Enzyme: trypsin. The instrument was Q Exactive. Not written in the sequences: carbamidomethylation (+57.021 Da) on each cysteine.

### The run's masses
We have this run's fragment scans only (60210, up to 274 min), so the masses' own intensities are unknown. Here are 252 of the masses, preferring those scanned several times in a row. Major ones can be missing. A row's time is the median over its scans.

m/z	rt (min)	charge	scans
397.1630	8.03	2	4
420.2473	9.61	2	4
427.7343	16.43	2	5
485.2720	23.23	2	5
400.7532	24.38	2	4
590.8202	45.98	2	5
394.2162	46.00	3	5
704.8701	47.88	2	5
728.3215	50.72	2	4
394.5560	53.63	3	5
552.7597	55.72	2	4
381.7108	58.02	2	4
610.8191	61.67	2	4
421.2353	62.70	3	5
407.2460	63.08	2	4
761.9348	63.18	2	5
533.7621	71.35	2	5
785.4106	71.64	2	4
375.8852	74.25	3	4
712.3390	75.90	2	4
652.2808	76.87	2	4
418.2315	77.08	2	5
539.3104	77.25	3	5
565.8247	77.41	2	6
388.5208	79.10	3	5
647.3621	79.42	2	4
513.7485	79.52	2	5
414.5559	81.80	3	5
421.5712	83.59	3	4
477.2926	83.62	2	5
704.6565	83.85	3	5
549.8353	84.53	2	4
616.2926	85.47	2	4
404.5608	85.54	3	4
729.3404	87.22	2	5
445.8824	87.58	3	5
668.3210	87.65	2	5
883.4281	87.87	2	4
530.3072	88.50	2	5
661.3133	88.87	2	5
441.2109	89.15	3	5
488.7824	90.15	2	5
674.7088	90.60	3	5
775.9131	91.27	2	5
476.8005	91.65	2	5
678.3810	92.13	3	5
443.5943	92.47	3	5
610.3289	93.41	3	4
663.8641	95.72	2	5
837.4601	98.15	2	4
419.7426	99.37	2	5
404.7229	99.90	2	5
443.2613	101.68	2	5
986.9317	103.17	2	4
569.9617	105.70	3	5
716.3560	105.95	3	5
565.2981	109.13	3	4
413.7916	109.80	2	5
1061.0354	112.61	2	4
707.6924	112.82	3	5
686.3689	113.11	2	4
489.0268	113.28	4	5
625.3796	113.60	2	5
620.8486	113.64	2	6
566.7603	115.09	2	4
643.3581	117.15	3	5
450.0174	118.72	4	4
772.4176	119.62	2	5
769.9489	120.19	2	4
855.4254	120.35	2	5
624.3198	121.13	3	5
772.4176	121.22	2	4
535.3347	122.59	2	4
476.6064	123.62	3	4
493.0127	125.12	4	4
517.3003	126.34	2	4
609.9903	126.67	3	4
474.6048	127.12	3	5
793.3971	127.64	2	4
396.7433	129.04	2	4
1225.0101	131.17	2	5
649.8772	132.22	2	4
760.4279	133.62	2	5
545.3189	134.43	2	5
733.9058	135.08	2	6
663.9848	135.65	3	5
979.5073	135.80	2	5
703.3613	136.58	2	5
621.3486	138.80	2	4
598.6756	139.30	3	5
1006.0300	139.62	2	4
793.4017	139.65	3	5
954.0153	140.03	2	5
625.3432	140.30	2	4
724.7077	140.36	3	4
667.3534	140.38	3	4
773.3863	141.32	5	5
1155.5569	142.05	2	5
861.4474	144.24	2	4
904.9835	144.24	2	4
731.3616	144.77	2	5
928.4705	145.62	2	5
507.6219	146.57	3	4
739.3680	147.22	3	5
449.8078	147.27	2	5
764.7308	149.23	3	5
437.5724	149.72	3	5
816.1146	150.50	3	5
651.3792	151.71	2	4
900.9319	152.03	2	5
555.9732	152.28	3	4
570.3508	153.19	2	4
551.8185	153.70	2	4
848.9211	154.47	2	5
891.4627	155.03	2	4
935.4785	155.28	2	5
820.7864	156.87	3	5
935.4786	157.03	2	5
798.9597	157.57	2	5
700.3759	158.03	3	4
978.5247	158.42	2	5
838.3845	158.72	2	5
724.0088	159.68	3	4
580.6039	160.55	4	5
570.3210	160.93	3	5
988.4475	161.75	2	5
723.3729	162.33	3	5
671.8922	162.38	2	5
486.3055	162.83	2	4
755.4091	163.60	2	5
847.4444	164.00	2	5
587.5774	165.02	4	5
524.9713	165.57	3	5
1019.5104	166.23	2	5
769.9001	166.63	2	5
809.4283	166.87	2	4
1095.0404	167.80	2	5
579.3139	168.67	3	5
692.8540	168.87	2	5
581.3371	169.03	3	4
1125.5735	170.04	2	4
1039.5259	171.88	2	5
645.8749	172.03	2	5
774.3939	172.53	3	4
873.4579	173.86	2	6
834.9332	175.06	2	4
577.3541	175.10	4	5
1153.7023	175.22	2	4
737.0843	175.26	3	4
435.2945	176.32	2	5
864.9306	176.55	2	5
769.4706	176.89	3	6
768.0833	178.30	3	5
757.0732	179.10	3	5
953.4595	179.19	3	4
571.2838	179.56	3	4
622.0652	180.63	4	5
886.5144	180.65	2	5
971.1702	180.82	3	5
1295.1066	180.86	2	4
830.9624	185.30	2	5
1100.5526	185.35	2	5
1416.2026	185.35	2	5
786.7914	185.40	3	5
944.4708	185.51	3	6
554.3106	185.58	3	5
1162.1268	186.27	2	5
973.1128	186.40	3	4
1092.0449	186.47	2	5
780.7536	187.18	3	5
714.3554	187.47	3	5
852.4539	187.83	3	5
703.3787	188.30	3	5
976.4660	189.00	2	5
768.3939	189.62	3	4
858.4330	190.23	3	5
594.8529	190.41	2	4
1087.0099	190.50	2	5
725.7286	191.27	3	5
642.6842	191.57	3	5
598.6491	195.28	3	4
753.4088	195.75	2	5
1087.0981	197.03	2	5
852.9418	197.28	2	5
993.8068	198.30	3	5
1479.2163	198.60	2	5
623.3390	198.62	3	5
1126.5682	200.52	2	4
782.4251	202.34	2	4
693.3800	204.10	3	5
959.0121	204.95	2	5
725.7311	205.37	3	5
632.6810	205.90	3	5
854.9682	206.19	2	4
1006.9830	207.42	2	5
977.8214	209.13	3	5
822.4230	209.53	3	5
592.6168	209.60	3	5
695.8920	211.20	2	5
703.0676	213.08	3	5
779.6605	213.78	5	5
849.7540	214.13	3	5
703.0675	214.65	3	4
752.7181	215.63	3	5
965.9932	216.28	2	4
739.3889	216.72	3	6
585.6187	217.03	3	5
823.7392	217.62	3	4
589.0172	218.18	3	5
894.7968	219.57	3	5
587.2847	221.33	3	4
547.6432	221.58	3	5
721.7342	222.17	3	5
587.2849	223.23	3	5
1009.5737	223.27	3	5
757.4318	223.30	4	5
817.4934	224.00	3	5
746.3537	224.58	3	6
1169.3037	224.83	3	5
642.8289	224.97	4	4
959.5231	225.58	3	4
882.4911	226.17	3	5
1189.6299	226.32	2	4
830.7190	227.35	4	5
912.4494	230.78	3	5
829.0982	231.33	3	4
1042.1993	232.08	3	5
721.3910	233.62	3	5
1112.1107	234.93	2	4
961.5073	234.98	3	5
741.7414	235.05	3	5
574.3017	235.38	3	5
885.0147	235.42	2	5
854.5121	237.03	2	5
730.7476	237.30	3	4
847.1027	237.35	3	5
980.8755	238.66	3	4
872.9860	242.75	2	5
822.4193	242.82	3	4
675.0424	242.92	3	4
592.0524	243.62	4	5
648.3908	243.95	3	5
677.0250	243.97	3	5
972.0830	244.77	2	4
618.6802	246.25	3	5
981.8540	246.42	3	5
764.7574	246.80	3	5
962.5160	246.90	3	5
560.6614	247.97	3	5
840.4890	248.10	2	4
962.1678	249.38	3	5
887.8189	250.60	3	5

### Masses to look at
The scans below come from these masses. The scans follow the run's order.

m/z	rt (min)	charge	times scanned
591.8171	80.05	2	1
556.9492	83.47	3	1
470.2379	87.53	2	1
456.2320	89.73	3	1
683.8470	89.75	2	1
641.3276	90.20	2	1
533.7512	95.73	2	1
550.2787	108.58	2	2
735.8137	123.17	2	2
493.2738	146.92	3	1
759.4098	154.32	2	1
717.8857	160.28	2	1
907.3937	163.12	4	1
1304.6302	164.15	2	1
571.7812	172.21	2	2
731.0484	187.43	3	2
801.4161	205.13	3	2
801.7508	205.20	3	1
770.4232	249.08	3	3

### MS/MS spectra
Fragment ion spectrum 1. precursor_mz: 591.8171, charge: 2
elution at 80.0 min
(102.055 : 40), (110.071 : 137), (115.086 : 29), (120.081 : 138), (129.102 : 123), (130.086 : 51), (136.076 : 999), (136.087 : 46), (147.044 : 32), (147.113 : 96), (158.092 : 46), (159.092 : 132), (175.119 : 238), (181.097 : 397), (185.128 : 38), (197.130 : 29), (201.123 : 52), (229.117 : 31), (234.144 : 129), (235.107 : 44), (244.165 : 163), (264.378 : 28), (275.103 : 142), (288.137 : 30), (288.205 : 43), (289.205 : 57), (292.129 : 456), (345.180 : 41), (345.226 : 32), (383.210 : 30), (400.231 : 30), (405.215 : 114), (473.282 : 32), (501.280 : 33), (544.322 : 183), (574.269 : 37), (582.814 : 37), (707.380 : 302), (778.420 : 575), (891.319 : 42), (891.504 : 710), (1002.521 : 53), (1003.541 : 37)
Assigned peaks:
mz,ion
136.08,imm. Y
158.09,y1-NH3
175.12,y1
185.13,LA internal
235.11,AY internal
275.10,b2-NH3
292.13,b2
345.23,y3
405.22,b3
473.28,y4
544.32,y5
582.81,prec-H2O²⁺
707.38,y6
778.42,y7
891.50,y8
Suggested sequence: YQLAYAQVAR (confidence 99%)

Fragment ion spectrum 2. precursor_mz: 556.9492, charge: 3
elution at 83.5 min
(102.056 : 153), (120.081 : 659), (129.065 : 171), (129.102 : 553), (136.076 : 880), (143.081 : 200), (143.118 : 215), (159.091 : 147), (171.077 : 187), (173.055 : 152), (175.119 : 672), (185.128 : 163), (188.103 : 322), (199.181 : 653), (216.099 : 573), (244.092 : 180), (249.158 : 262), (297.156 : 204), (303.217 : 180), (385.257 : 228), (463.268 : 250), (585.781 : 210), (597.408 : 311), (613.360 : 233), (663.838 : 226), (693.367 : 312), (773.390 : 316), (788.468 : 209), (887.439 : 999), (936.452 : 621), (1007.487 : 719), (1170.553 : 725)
Assigned peaks:
mz,ion
102.06,imm. E
120.08,imm. F
136.08,imm. Y
175.12,y1
188.10,a2
216.10,b2
244.09,NE internal
303.22,y2
585.78,y9²⁺
693.37,y5
936.45,y7
1007.49,y8
1170.55,y9
Suggested sequence: NTGIIYANEFNEKR (confidence 99%)

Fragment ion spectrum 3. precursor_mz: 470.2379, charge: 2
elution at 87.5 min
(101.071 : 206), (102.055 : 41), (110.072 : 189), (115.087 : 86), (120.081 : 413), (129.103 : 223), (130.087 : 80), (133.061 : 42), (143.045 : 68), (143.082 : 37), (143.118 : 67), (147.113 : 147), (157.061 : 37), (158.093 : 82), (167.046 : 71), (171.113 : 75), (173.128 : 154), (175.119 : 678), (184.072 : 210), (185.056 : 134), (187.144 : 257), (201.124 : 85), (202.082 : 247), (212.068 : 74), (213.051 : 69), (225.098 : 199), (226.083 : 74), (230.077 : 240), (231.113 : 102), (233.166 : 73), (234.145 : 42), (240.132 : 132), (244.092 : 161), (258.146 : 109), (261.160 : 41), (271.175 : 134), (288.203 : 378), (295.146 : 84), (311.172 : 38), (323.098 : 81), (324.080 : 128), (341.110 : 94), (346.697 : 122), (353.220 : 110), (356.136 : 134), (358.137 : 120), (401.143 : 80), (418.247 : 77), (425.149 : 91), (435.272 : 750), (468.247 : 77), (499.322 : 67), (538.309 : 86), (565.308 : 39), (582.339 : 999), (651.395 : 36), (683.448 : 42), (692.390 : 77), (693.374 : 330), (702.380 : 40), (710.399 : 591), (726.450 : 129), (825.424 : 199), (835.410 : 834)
Assigned peaks:
mz,ion
101.07,imm. Q
120.08,imm. F
158.09,y1-NH3
175.12,y1
202.08,a2
212.07,b2-H2O
213.05,b2-NH3
230.08,b2
233.17,FL-CO internal
244.09,DQ internal
261.16,FL internal
271.18,y2-NH3
288.20,y2
295.15,FF internal
341.11,b3-NH3
358.14,b3
418.25,y3-NH3
435.27,y3
565.31,y4-NH3
582.34,y4
693.37,y5-NH3
710.40,y5
825.42,y6
Suggested sequence: NDQFFLR (confidence 99%)

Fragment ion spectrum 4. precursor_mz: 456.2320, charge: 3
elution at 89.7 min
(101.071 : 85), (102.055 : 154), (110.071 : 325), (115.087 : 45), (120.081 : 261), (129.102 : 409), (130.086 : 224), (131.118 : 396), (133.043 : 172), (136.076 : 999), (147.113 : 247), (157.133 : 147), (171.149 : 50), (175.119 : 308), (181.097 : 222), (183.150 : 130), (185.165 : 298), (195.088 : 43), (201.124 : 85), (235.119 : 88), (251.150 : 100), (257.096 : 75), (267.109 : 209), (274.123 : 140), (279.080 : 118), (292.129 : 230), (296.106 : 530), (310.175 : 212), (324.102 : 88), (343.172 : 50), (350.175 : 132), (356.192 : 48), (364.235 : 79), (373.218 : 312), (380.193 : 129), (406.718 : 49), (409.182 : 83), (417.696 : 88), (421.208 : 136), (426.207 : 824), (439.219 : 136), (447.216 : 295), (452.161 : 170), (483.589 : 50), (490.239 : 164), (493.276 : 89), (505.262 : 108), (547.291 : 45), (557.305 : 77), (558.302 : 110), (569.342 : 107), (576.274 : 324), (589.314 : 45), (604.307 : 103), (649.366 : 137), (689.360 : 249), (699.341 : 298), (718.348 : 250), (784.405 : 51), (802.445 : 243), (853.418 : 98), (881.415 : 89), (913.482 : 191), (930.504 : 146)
Assigned peaks:
mz,ion
101.07,imm. Q
102.06,imm. E
110.07,imm. H
129.10,y1-H2O
130.09,y1-NH3
133.04,imm. C(cam)
136.08,imm. Y
147.11,y1
274.12,b2
310.18,y2
364.24,ILH internal
380.19,LHE internal
421.21,y3-H2O
439.22,y3
452.16,CYQ internal
493.28,ILHE internal
547.29,y8²⁺
576.27,y4
689.36,y5
802.45,y6
913.48,y7-NH3
930.50,y7
Suggested sequence: LCYQILHEYK (confidence 99%)
Looks chimeric with: RGEFVEYIPTR, charge 3, m/z 456.24; its peaks: y1 175.12, b3 343.17, y3 373.22, b4 490.24, y5 649.37, b6 718.35, b7 881.42

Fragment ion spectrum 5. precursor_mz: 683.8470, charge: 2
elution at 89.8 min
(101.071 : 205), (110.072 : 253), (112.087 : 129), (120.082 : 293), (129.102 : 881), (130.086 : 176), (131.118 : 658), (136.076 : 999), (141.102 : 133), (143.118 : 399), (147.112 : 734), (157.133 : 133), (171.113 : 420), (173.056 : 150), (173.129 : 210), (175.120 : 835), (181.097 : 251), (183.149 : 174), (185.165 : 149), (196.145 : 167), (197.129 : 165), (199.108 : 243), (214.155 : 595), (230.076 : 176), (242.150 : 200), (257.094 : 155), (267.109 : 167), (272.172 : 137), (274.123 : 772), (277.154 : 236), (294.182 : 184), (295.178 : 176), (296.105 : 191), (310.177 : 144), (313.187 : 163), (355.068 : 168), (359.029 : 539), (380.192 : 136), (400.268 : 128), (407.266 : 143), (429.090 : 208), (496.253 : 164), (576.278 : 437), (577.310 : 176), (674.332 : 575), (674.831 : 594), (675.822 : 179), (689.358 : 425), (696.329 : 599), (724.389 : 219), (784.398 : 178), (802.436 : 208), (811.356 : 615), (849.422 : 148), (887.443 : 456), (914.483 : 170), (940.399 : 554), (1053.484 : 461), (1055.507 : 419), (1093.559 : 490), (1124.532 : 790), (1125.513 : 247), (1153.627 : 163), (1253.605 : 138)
The same neutral mass as scan 4, at another charge and at about the same time. Recurring here: scan 4's b2, y1, y2, y4, y5 and y6.
Assigned peaks:
mz,ion
101.07,imm. Q
110.07,imm. H
129.10,y1-H2O
130.09,y1-NH3
136.08,imm. Y
147.11,y1
274.12,b2
310.18,y2
380.19,LHE internal
576.28,y4
674.83,prec-H2O²⁺
689.36,y5
802.44,y6
1093.56,y8
1253.61,y9
Suggested sequence: LCYQILHEYK (confidence 99%)

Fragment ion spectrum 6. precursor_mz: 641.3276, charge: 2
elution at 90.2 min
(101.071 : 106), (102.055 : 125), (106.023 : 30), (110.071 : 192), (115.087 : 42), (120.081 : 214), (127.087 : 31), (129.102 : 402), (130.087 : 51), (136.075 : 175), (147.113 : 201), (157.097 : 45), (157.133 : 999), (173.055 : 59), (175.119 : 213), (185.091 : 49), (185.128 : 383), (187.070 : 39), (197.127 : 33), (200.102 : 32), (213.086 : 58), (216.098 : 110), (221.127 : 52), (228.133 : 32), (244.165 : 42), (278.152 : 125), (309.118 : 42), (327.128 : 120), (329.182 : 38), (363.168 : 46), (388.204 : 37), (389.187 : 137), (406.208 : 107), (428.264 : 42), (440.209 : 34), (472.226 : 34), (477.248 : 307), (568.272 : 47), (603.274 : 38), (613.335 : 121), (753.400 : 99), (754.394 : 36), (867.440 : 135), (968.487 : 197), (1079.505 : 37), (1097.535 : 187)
Assigned peaks:
mz,ion
101.07,imm. Q
102.06,imm. E
129.10,y1-H2O
130.09,y1-NH3
136.08,imm. Y
147.11,y1
157.13,a2
185.13,b2
200.10,AQ internal
216.10,TN internal
228.13,NL internal
278.15,y2
329.18,TNL internal
363.17,YAQ internal
388.20,y3-H2O
389.19,y3-NH3
406.21,y3
477.25,y4
753.40,y6
867.44,y7
968.49,y8
1079.51,y9-H2O
1097.54,y9
Suggested sequence: AIETNLYAQMK (confidence 99%)

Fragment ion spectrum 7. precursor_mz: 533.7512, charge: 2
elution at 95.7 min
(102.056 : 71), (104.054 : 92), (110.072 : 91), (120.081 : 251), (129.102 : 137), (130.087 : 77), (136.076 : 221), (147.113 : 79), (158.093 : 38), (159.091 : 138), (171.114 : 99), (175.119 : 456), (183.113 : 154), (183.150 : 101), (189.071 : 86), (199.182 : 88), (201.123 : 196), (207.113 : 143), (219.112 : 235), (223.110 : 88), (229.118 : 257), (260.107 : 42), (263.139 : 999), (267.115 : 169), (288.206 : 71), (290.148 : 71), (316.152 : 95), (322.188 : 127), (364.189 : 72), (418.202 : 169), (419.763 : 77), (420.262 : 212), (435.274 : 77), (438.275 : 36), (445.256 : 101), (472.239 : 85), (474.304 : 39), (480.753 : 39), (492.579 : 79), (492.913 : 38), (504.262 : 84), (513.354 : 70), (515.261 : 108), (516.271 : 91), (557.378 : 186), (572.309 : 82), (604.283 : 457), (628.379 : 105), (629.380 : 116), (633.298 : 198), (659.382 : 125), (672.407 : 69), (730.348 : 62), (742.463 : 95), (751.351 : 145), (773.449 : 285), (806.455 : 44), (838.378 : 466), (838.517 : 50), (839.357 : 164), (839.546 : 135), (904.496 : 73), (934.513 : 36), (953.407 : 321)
Assigned peaks:
mz,ion
120.08,imm. F
158.09,y1-NH3
159.09,imm. W
175.12,y1
201.12,a2
229.12,b2
290.15,y2
316.15,b3
418.20,y3
604.28,y4
751.35,y5
838.38,y6
953.41,y7
Suggested sequence: LDSFWQDR (confidence 99%)

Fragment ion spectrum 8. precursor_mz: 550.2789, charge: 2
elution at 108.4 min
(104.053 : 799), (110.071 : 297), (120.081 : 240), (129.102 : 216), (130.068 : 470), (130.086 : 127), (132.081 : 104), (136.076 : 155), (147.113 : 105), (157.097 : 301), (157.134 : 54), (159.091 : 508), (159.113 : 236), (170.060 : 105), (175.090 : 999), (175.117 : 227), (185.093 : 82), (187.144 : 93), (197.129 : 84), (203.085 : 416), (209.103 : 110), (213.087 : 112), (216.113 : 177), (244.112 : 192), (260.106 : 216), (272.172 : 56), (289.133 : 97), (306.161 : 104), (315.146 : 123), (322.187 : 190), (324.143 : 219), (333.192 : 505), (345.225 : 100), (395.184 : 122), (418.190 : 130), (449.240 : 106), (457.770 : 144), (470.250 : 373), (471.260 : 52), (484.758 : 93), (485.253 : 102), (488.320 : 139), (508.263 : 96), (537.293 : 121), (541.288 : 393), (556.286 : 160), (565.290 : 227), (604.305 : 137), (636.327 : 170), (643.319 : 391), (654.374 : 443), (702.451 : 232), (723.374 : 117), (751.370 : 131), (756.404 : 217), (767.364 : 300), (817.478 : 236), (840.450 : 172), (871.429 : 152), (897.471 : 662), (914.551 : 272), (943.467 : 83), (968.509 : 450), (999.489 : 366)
Assigned peaks:
mz,ion
104.05,imm. M
110.07,imm. H
129.10,y1-H2O
130.09,y1-NH3
147.11,y1
159.09,imm. W
175.09,a2
203.09,b2
209.10,AH internal
260.11,b3
315.15,AGW internal
322.19,LAH internal
324.14,HW internal
333.19,y2
395.18,AHW internal
449.24,y7²⁺
470.25,y3
484.76,y8²⁺
508.26,WLAH internal
541.29,y4
654.37,y5
767.36,b7
840.45,y6
897.47,y7
968.51,y8
Suggested sequence: MAGWLAHWK (confidence 99%)

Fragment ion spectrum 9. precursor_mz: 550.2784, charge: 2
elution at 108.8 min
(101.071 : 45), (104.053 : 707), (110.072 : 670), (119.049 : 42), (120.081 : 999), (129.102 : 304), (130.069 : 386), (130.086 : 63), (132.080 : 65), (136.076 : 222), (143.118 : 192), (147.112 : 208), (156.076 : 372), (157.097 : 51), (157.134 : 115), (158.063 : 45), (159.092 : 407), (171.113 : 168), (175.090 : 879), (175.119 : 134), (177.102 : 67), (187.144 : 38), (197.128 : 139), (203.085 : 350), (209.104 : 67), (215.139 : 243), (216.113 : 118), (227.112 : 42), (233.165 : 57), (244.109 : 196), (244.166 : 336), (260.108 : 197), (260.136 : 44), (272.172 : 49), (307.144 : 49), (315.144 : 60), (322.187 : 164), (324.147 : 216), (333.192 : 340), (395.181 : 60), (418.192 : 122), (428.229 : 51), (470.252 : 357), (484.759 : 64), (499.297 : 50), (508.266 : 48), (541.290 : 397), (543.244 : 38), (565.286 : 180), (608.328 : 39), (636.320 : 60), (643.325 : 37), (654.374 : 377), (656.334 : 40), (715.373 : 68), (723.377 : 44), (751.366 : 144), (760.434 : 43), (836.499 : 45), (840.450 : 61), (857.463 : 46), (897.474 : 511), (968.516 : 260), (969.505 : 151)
The same precursor as scan 8 and at about the same time. The peaks in common include scan 8's y2, y3, y4, y5, y6, y7, y8 and y8²⁺.
Assigned peaks:
mz,ion
104.05,imm. M
110.07,imm. H
129.10,y1-H2O
130.09,y1-NH3
147.11,y1
159.09,imm. W
175.09,a2
203.09,b2
209.10,AH internal
216.11,GW-CO internal
244.11,GW internal
260.11,b3
315.14,AGW internal
322.19,LAH internal
324.15,HW internal
333.19,y2
395.18,AHW internal
428.23,AGWL internal
470.25,y3
484.76,y8²⁺
508.27,WLAH internal
541.29,y4
654.37,y5
840.45,y6
897.47,y7
968.52,y8
Suggested sequence: MAGWLAHWK (confidence 99%)

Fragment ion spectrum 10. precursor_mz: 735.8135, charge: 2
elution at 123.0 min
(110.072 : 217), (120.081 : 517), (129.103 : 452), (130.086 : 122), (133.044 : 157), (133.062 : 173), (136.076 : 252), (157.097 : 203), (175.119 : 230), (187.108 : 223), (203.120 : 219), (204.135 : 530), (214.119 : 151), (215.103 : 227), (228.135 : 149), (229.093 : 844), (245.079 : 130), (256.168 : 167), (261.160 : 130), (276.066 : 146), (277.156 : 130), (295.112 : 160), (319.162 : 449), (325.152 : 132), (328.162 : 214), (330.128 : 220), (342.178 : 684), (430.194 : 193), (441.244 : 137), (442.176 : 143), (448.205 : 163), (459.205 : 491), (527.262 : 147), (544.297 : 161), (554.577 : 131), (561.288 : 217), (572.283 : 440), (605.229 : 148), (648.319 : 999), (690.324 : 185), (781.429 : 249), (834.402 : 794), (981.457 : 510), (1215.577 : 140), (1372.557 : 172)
Assigned peaks:
mz,ion
120.08,imm. F
129.10,y1-H2O
130.09,y1-NH3
133.04,imm. C(cam)
187.11,a2
204.14,y2
215.10,b2
245.08,ED internal
276.07,DC internal
319.16,y3
330.13,b3
430.19,y4-H2O
448.21,y4
561.29,y5
648.32,y6
834.40,y7
Suggested sequence: VDDCFWSIEDGK (confidence 99%)

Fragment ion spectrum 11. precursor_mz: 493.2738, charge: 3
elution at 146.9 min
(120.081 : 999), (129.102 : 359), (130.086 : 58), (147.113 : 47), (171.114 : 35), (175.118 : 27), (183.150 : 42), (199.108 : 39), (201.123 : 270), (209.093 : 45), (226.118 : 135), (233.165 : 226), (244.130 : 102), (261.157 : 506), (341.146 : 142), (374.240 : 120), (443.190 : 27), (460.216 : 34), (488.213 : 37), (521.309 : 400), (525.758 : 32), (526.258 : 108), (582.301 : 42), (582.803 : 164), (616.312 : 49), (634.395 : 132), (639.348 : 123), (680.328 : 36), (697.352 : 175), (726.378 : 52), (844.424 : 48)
Assigned peaks:
mz,ion
120.08,imm. F
129.10,y1-H2O
130.09,y1-NH3
147.11,y1
201.12,a2
244.13,y2-NH3
261.16,y2
341.15,PEN internal
374.24,y3
488.21,PENF internal
521.31,y4
634.40,y5
680.33,b6-NH3
697.35,b6
844.42,b7
Suggested sequence: DLKPENFLFLNK (confidence 98%)

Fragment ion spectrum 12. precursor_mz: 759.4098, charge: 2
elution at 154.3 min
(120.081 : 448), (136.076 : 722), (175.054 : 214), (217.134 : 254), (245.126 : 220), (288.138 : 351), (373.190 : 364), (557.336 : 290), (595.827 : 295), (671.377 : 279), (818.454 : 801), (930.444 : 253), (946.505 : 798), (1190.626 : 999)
Assigned peaks:
mz,ion
120.08,imm. F
245.13,y2-NH3
557.34,y5
595.83,y10²⁺
671.38,y6
818.45,y7
946.51,y8
1190.63,y10
Suggested sequence: LDVPFQFNPVVSR (confidence 90%)

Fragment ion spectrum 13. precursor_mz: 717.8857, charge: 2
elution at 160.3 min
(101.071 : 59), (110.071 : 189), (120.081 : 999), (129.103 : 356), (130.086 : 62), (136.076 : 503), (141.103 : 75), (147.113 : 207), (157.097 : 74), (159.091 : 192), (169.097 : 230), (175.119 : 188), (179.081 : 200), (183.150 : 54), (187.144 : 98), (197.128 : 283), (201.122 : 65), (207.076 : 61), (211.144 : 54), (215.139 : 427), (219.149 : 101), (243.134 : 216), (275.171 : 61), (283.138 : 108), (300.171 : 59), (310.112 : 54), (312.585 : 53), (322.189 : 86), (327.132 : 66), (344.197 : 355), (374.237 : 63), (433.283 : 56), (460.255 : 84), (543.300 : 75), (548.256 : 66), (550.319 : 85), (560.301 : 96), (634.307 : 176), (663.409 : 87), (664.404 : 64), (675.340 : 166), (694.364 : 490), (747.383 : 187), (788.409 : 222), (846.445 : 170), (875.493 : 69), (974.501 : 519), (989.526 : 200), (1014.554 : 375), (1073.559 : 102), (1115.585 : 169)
Assigned peaks:
mz,ion
101.07,imm. Q
120.08,imm. F
129.10,y1-H2O
130.09,y1-NH3
147.11,y1
159.09,imm. W
187.14,a2
197.13,b2-H2O
215.14,b2
275.17,y2
300.17,WL internal
344.20,b3-H2O
374.24,y3
560.30,y5
675.34,y6
788.41,y7
974.50,y8
1073.56,y9
Suggested sequence: LTFVWLDGEVQK (confidence 99%)

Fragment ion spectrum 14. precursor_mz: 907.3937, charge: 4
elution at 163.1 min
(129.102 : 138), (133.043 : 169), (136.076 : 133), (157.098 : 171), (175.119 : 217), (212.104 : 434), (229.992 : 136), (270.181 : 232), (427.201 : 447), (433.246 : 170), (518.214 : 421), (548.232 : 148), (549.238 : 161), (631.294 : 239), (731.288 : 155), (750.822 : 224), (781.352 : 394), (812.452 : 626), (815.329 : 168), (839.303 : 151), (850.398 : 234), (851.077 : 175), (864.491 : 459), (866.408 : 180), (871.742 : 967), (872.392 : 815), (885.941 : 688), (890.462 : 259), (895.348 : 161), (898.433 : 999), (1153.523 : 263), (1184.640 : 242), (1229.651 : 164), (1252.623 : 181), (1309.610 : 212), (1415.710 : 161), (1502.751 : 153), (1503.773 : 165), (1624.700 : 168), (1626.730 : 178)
Assigned peaks:
mz,ion
133.04,imm. C(cam)
136.08,imm. Y
175.12,y1
750.82,b14²⁺
781.35,y6
815.33,b15²⁺
895.35,b16²⁺
1252.62,y10
1624.70,y13
Suggested sequence: LPAETGQHDDTGYDECIVPCDMNLITDQDFR selected as M+1 (confidence 60%)

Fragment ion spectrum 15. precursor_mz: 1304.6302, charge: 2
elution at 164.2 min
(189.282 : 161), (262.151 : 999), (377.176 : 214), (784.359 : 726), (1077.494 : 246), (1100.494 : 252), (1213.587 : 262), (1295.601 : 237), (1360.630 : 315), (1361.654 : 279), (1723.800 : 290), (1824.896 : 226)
Assigned peaks:
mz,ion
262.15,y2
377.18,y3
784.36,y6
1100.49,y9
1213.59,y10
1295.60,prec-NH3²⁺
1360.63,y11
1723.80,y14
Suggested sequence: IIIDSNNNPEHFLTTNPFYDSR selected as M+1 (confidence 90%)

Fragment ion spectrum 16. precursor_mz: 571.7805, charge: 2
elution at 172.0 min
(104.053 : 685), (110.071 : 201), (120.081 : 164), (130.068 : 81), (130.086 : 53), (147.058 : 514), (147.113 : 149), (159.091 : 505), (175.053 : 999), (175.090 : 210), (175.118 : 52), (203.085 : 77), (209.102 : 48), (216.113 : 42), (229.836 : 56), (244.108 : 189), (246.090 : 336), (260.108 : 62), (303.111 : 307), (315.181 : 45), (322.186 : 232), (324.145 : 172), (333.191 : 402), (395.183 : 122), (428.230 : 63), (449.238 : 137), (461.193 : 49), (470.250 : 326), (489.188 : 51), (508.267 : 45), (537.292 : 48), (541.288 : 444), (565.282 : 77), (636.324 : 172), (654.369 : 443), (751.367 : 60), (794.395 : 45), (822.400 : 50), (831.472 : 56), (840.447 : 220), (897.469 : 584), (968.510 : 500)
Relative to scan 8, the neutral mass is about 43.00 Da heavier. The peaks in common include scan 8's y2, y3, y4, y5, y6, y7, y7²⁺ and y8. Moved by the same mass: that scan's b2 to 246.09, b3 to 303.11.
Assigned peaks:
mz,ion
104.05,imm. M
110.07,imm. H
130.09,y1-NH3
147.06,a1
147.11,y1
159.09,imm. W
175.05,b1
209.10,AH internal
216.11,GW-CO internal
244.11,GW internal
246.09,b2
303.11,b3
315.18,y2-H2O
322.19,LAH internal
324.15,HW internal
333.19,y2
395.18,AHW internal
428.23,AGWL internal
449.24,y7²⁺
461.19,a4
470.25,y3
489.19,b4
508.27,WLAH internal
541.29,y4
654.37,y5
840.45,y6
897.47,y7
968.51,y8
Suggested sequence: (carb)-MAGWLAHWK (confidence 90%)

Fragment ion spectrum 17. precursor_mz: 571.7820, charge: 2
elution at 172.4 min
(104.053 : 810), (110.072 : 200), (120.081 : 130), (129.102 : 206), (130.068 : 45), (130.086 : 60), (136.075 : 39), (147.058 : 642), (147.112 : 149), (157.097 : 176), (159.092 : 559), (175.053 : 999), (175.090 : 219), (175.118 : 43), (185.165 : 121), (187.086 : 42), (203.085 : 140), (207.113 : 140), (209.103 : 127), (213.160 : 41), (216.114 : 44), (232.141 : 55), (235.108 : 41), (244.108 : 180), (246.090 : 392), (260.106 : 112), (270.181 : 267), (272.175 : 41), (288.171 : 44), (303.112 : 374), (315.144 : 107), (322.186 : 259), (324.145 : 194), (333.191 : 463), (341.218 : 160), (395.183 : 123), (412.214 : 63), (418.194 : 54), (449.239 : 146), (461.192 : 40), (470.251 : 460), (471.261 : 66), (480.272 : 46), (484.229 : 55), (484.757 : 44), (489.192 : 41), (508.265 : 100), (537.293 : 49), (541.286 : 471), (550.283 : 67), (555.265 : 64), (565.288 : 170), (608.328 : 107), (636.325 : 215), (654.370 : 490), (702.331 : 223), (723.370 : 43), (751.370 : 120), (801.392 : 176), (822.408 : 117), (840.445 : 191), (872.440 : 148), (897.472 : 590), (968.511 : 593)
Same precursor as scan 16 and at about the same time. Shared peaks include that scan's y2, y3, y4, y5, y6, y7, y7²⁺ and y8.
Assigned peaks:
mz,ion
104.05,imm. M
110.07,imm. H
129.10,y1-H2O
130.09,y1-NH3
147.06,a1
147.11,y1
159.09,imm. W
175.05,b1
209.10,AH internal
216.11,GW-CO internal
244.11,GW internal
246.09,b2
303.11,b3
315.14,AGW internal
322.19,LAH internal
324.15,HW internal
333.19,y2
395.18,AHW internal
412.21,y6-NH3²⁺
449.24,y7²⁺
461.19,a4
470.25,y3
484.76,y8²⁺
489.19,b4
508.27,WLAH internal
541.29,y4
654.37,y5
840.45,y6
897.47,y7
968.51,y8
Suggested sequence: (carb)-MAGWLAHWK (confidence 90%)

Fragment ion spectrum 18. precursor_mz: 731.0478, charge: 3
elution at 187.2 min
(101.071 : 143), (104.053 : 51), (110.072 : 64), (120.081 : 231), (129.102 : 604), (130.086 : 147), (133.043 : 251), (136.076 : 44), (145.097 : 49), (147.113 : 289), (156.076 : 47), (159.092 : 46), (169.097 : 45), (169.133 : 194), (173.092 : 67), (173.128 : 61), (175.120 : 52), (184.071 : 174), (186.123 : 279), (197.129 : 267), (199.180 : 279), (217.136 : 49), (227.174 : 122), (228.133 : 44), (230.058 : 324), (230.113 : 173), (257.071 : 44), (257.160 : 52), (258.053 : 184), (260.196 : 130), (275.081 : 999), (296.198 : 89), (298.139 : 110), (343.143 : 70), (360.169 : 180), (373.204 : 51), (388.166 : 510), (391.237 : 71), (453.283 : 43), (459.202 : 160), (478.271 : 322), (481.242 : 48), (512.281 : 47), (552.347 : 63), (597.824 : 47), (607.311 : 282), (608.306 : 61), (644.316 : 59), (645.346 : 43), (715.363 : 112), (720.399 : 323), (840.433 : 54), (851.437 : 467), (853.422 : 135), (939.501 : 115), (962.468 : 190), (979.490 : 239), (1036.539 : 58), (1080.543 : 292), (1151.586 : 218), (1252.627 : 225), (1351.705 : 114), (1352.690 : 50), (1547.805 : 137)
Assigned peaks:
mz,ion
101.07,imm. Q
104.05,imm. M
129.10,y1-H2O
130.09,y1-NH3
133.04,a1
145.10,TA-CO internal
147.11,y1
169.13,PV-CO internal
173.09,TA internal
186.12,GK internal
197.13,PV internal
228.13,NL internal
230.11,TQ internal
257.07,b2-H2O
257.16,AGK internal
258.05,b2-NH3
260.20,y2
275.08,b2
296.20,PVV internal
360.17,a3
388.17,b3
391.24,y3
459.20,b4
478.27,y4
481.24,y8-H2O²⁺
597.82,b12-H2O²⁺
607.31,y5
644.32,b6
720.40,y6
840.43,b8
851.44,y7
939.50,b9
962.47,y8-NH3
979.49,y8
1080.54,y9
1151.59,y10
1252.63,y11
1351.71,y12
1547.81,y14
Suggested sequence: CNLAGKPVVTATQMLESMIK (confidence 99%)

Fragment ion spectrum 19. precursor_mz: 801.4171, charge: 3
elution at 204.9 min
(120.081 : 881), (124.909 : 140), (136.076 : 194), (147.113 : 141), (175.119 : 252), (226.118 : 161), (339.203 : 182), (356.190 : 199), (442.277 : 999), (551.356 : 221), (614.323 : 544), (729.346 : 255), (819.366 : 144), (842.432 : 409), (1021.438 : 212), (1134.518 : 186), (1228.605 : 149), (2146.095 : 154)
Assigned peaks:
mz,ion
120.08,imm. F
136.08,imm. Y
175.12,y1
226.12,QP internal
339.20,PQL internal
442.28,y4
614.32,b5
729.35,y7
842.43,y8
1228.61,y12
Suggested sequence: FQPQLIVYNAGTDILDGDPLGR (confidence 90%)

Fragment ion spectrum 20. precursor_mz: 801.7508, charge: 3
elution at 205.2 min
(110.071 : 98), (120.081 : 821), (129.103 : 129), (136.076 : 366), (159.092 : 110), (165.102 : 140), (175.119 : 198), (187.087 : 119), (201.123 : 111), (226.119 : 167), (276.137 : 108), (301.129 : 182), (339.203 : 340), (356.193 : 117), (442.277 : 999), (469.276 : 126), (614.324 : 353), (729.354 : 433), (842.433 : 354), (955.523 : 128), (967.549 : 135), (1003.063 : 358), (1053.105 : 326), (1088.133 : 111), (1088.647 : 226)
Assigned peaks:
mz,ion
120.08,imm. F
136.08,imm. Y
175.12,y1
226.12,QP internal
276.14,b2
339.20,PQL internal
442.28,y4
614.32,b5
729.35,y7
842.43,y8
955.52,y9
Suggested sequence: FQPQLIVYNAGTDILDGDPLGR selected as M+1 (confidence 90%)

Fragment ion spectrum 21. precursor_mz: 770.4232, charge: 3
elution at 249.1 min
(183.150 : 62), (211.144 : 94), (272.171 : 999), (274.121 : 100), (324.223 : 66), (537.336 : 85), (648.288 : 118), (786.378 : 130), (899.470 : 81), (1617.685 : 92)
Assigned peaks:
mz,ion
183.15,IP-CO internal
211.14,IP internal
272.17,y2
274.12,b2
537.34,PLLVN internal
648.29,y6
786.38,b8
899.47,b9
Suggested sequence: ICIAEAGAIPLLVNLLSSSDPR (confidence 60%)

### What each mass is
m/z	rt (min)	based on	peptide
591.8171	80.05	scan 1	YQLAYAQVAR
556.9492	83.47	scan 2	NTGIIYANEFNEKR
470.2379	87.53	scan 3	NDQFFLR
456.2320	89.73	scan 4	LCYQILHEYK
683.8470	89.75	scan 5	LCYQILHEYK
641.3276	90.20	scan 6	AIETNLYAQMK
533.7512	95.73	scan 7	LDSFWQDR
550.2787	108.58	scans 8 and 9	MAGWLAHWK
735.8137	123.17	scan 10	VDDCFWSIEDGK
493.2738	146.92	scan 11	DLKPENFLFLNK
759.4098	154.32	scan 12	LDVPFQFNPVVSR
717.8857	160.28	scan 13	LTFVWLDGEVQK
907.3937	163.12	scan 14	LPAETGQHDDTGYDECIVPCDMNLITDQDFR selected as M+1 (uncertain)
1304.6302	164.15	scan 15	IIIDSNNNPEHFLTTNPFYDSR selected as M+1
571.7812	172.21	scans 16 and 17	(carb)-MAGWLAHWK
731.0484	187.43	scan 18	CNLAGKPVVTATQMLESMIK
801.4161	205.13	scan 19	FQPQLIVYNAGTDILDGDPLGR
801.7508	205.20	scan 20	FQPQLIVYNAGTDILDGDPLGR selected as M+1
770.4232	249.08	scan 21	ICIAEAGAIPLLVNLLSSSDPR (uncertain)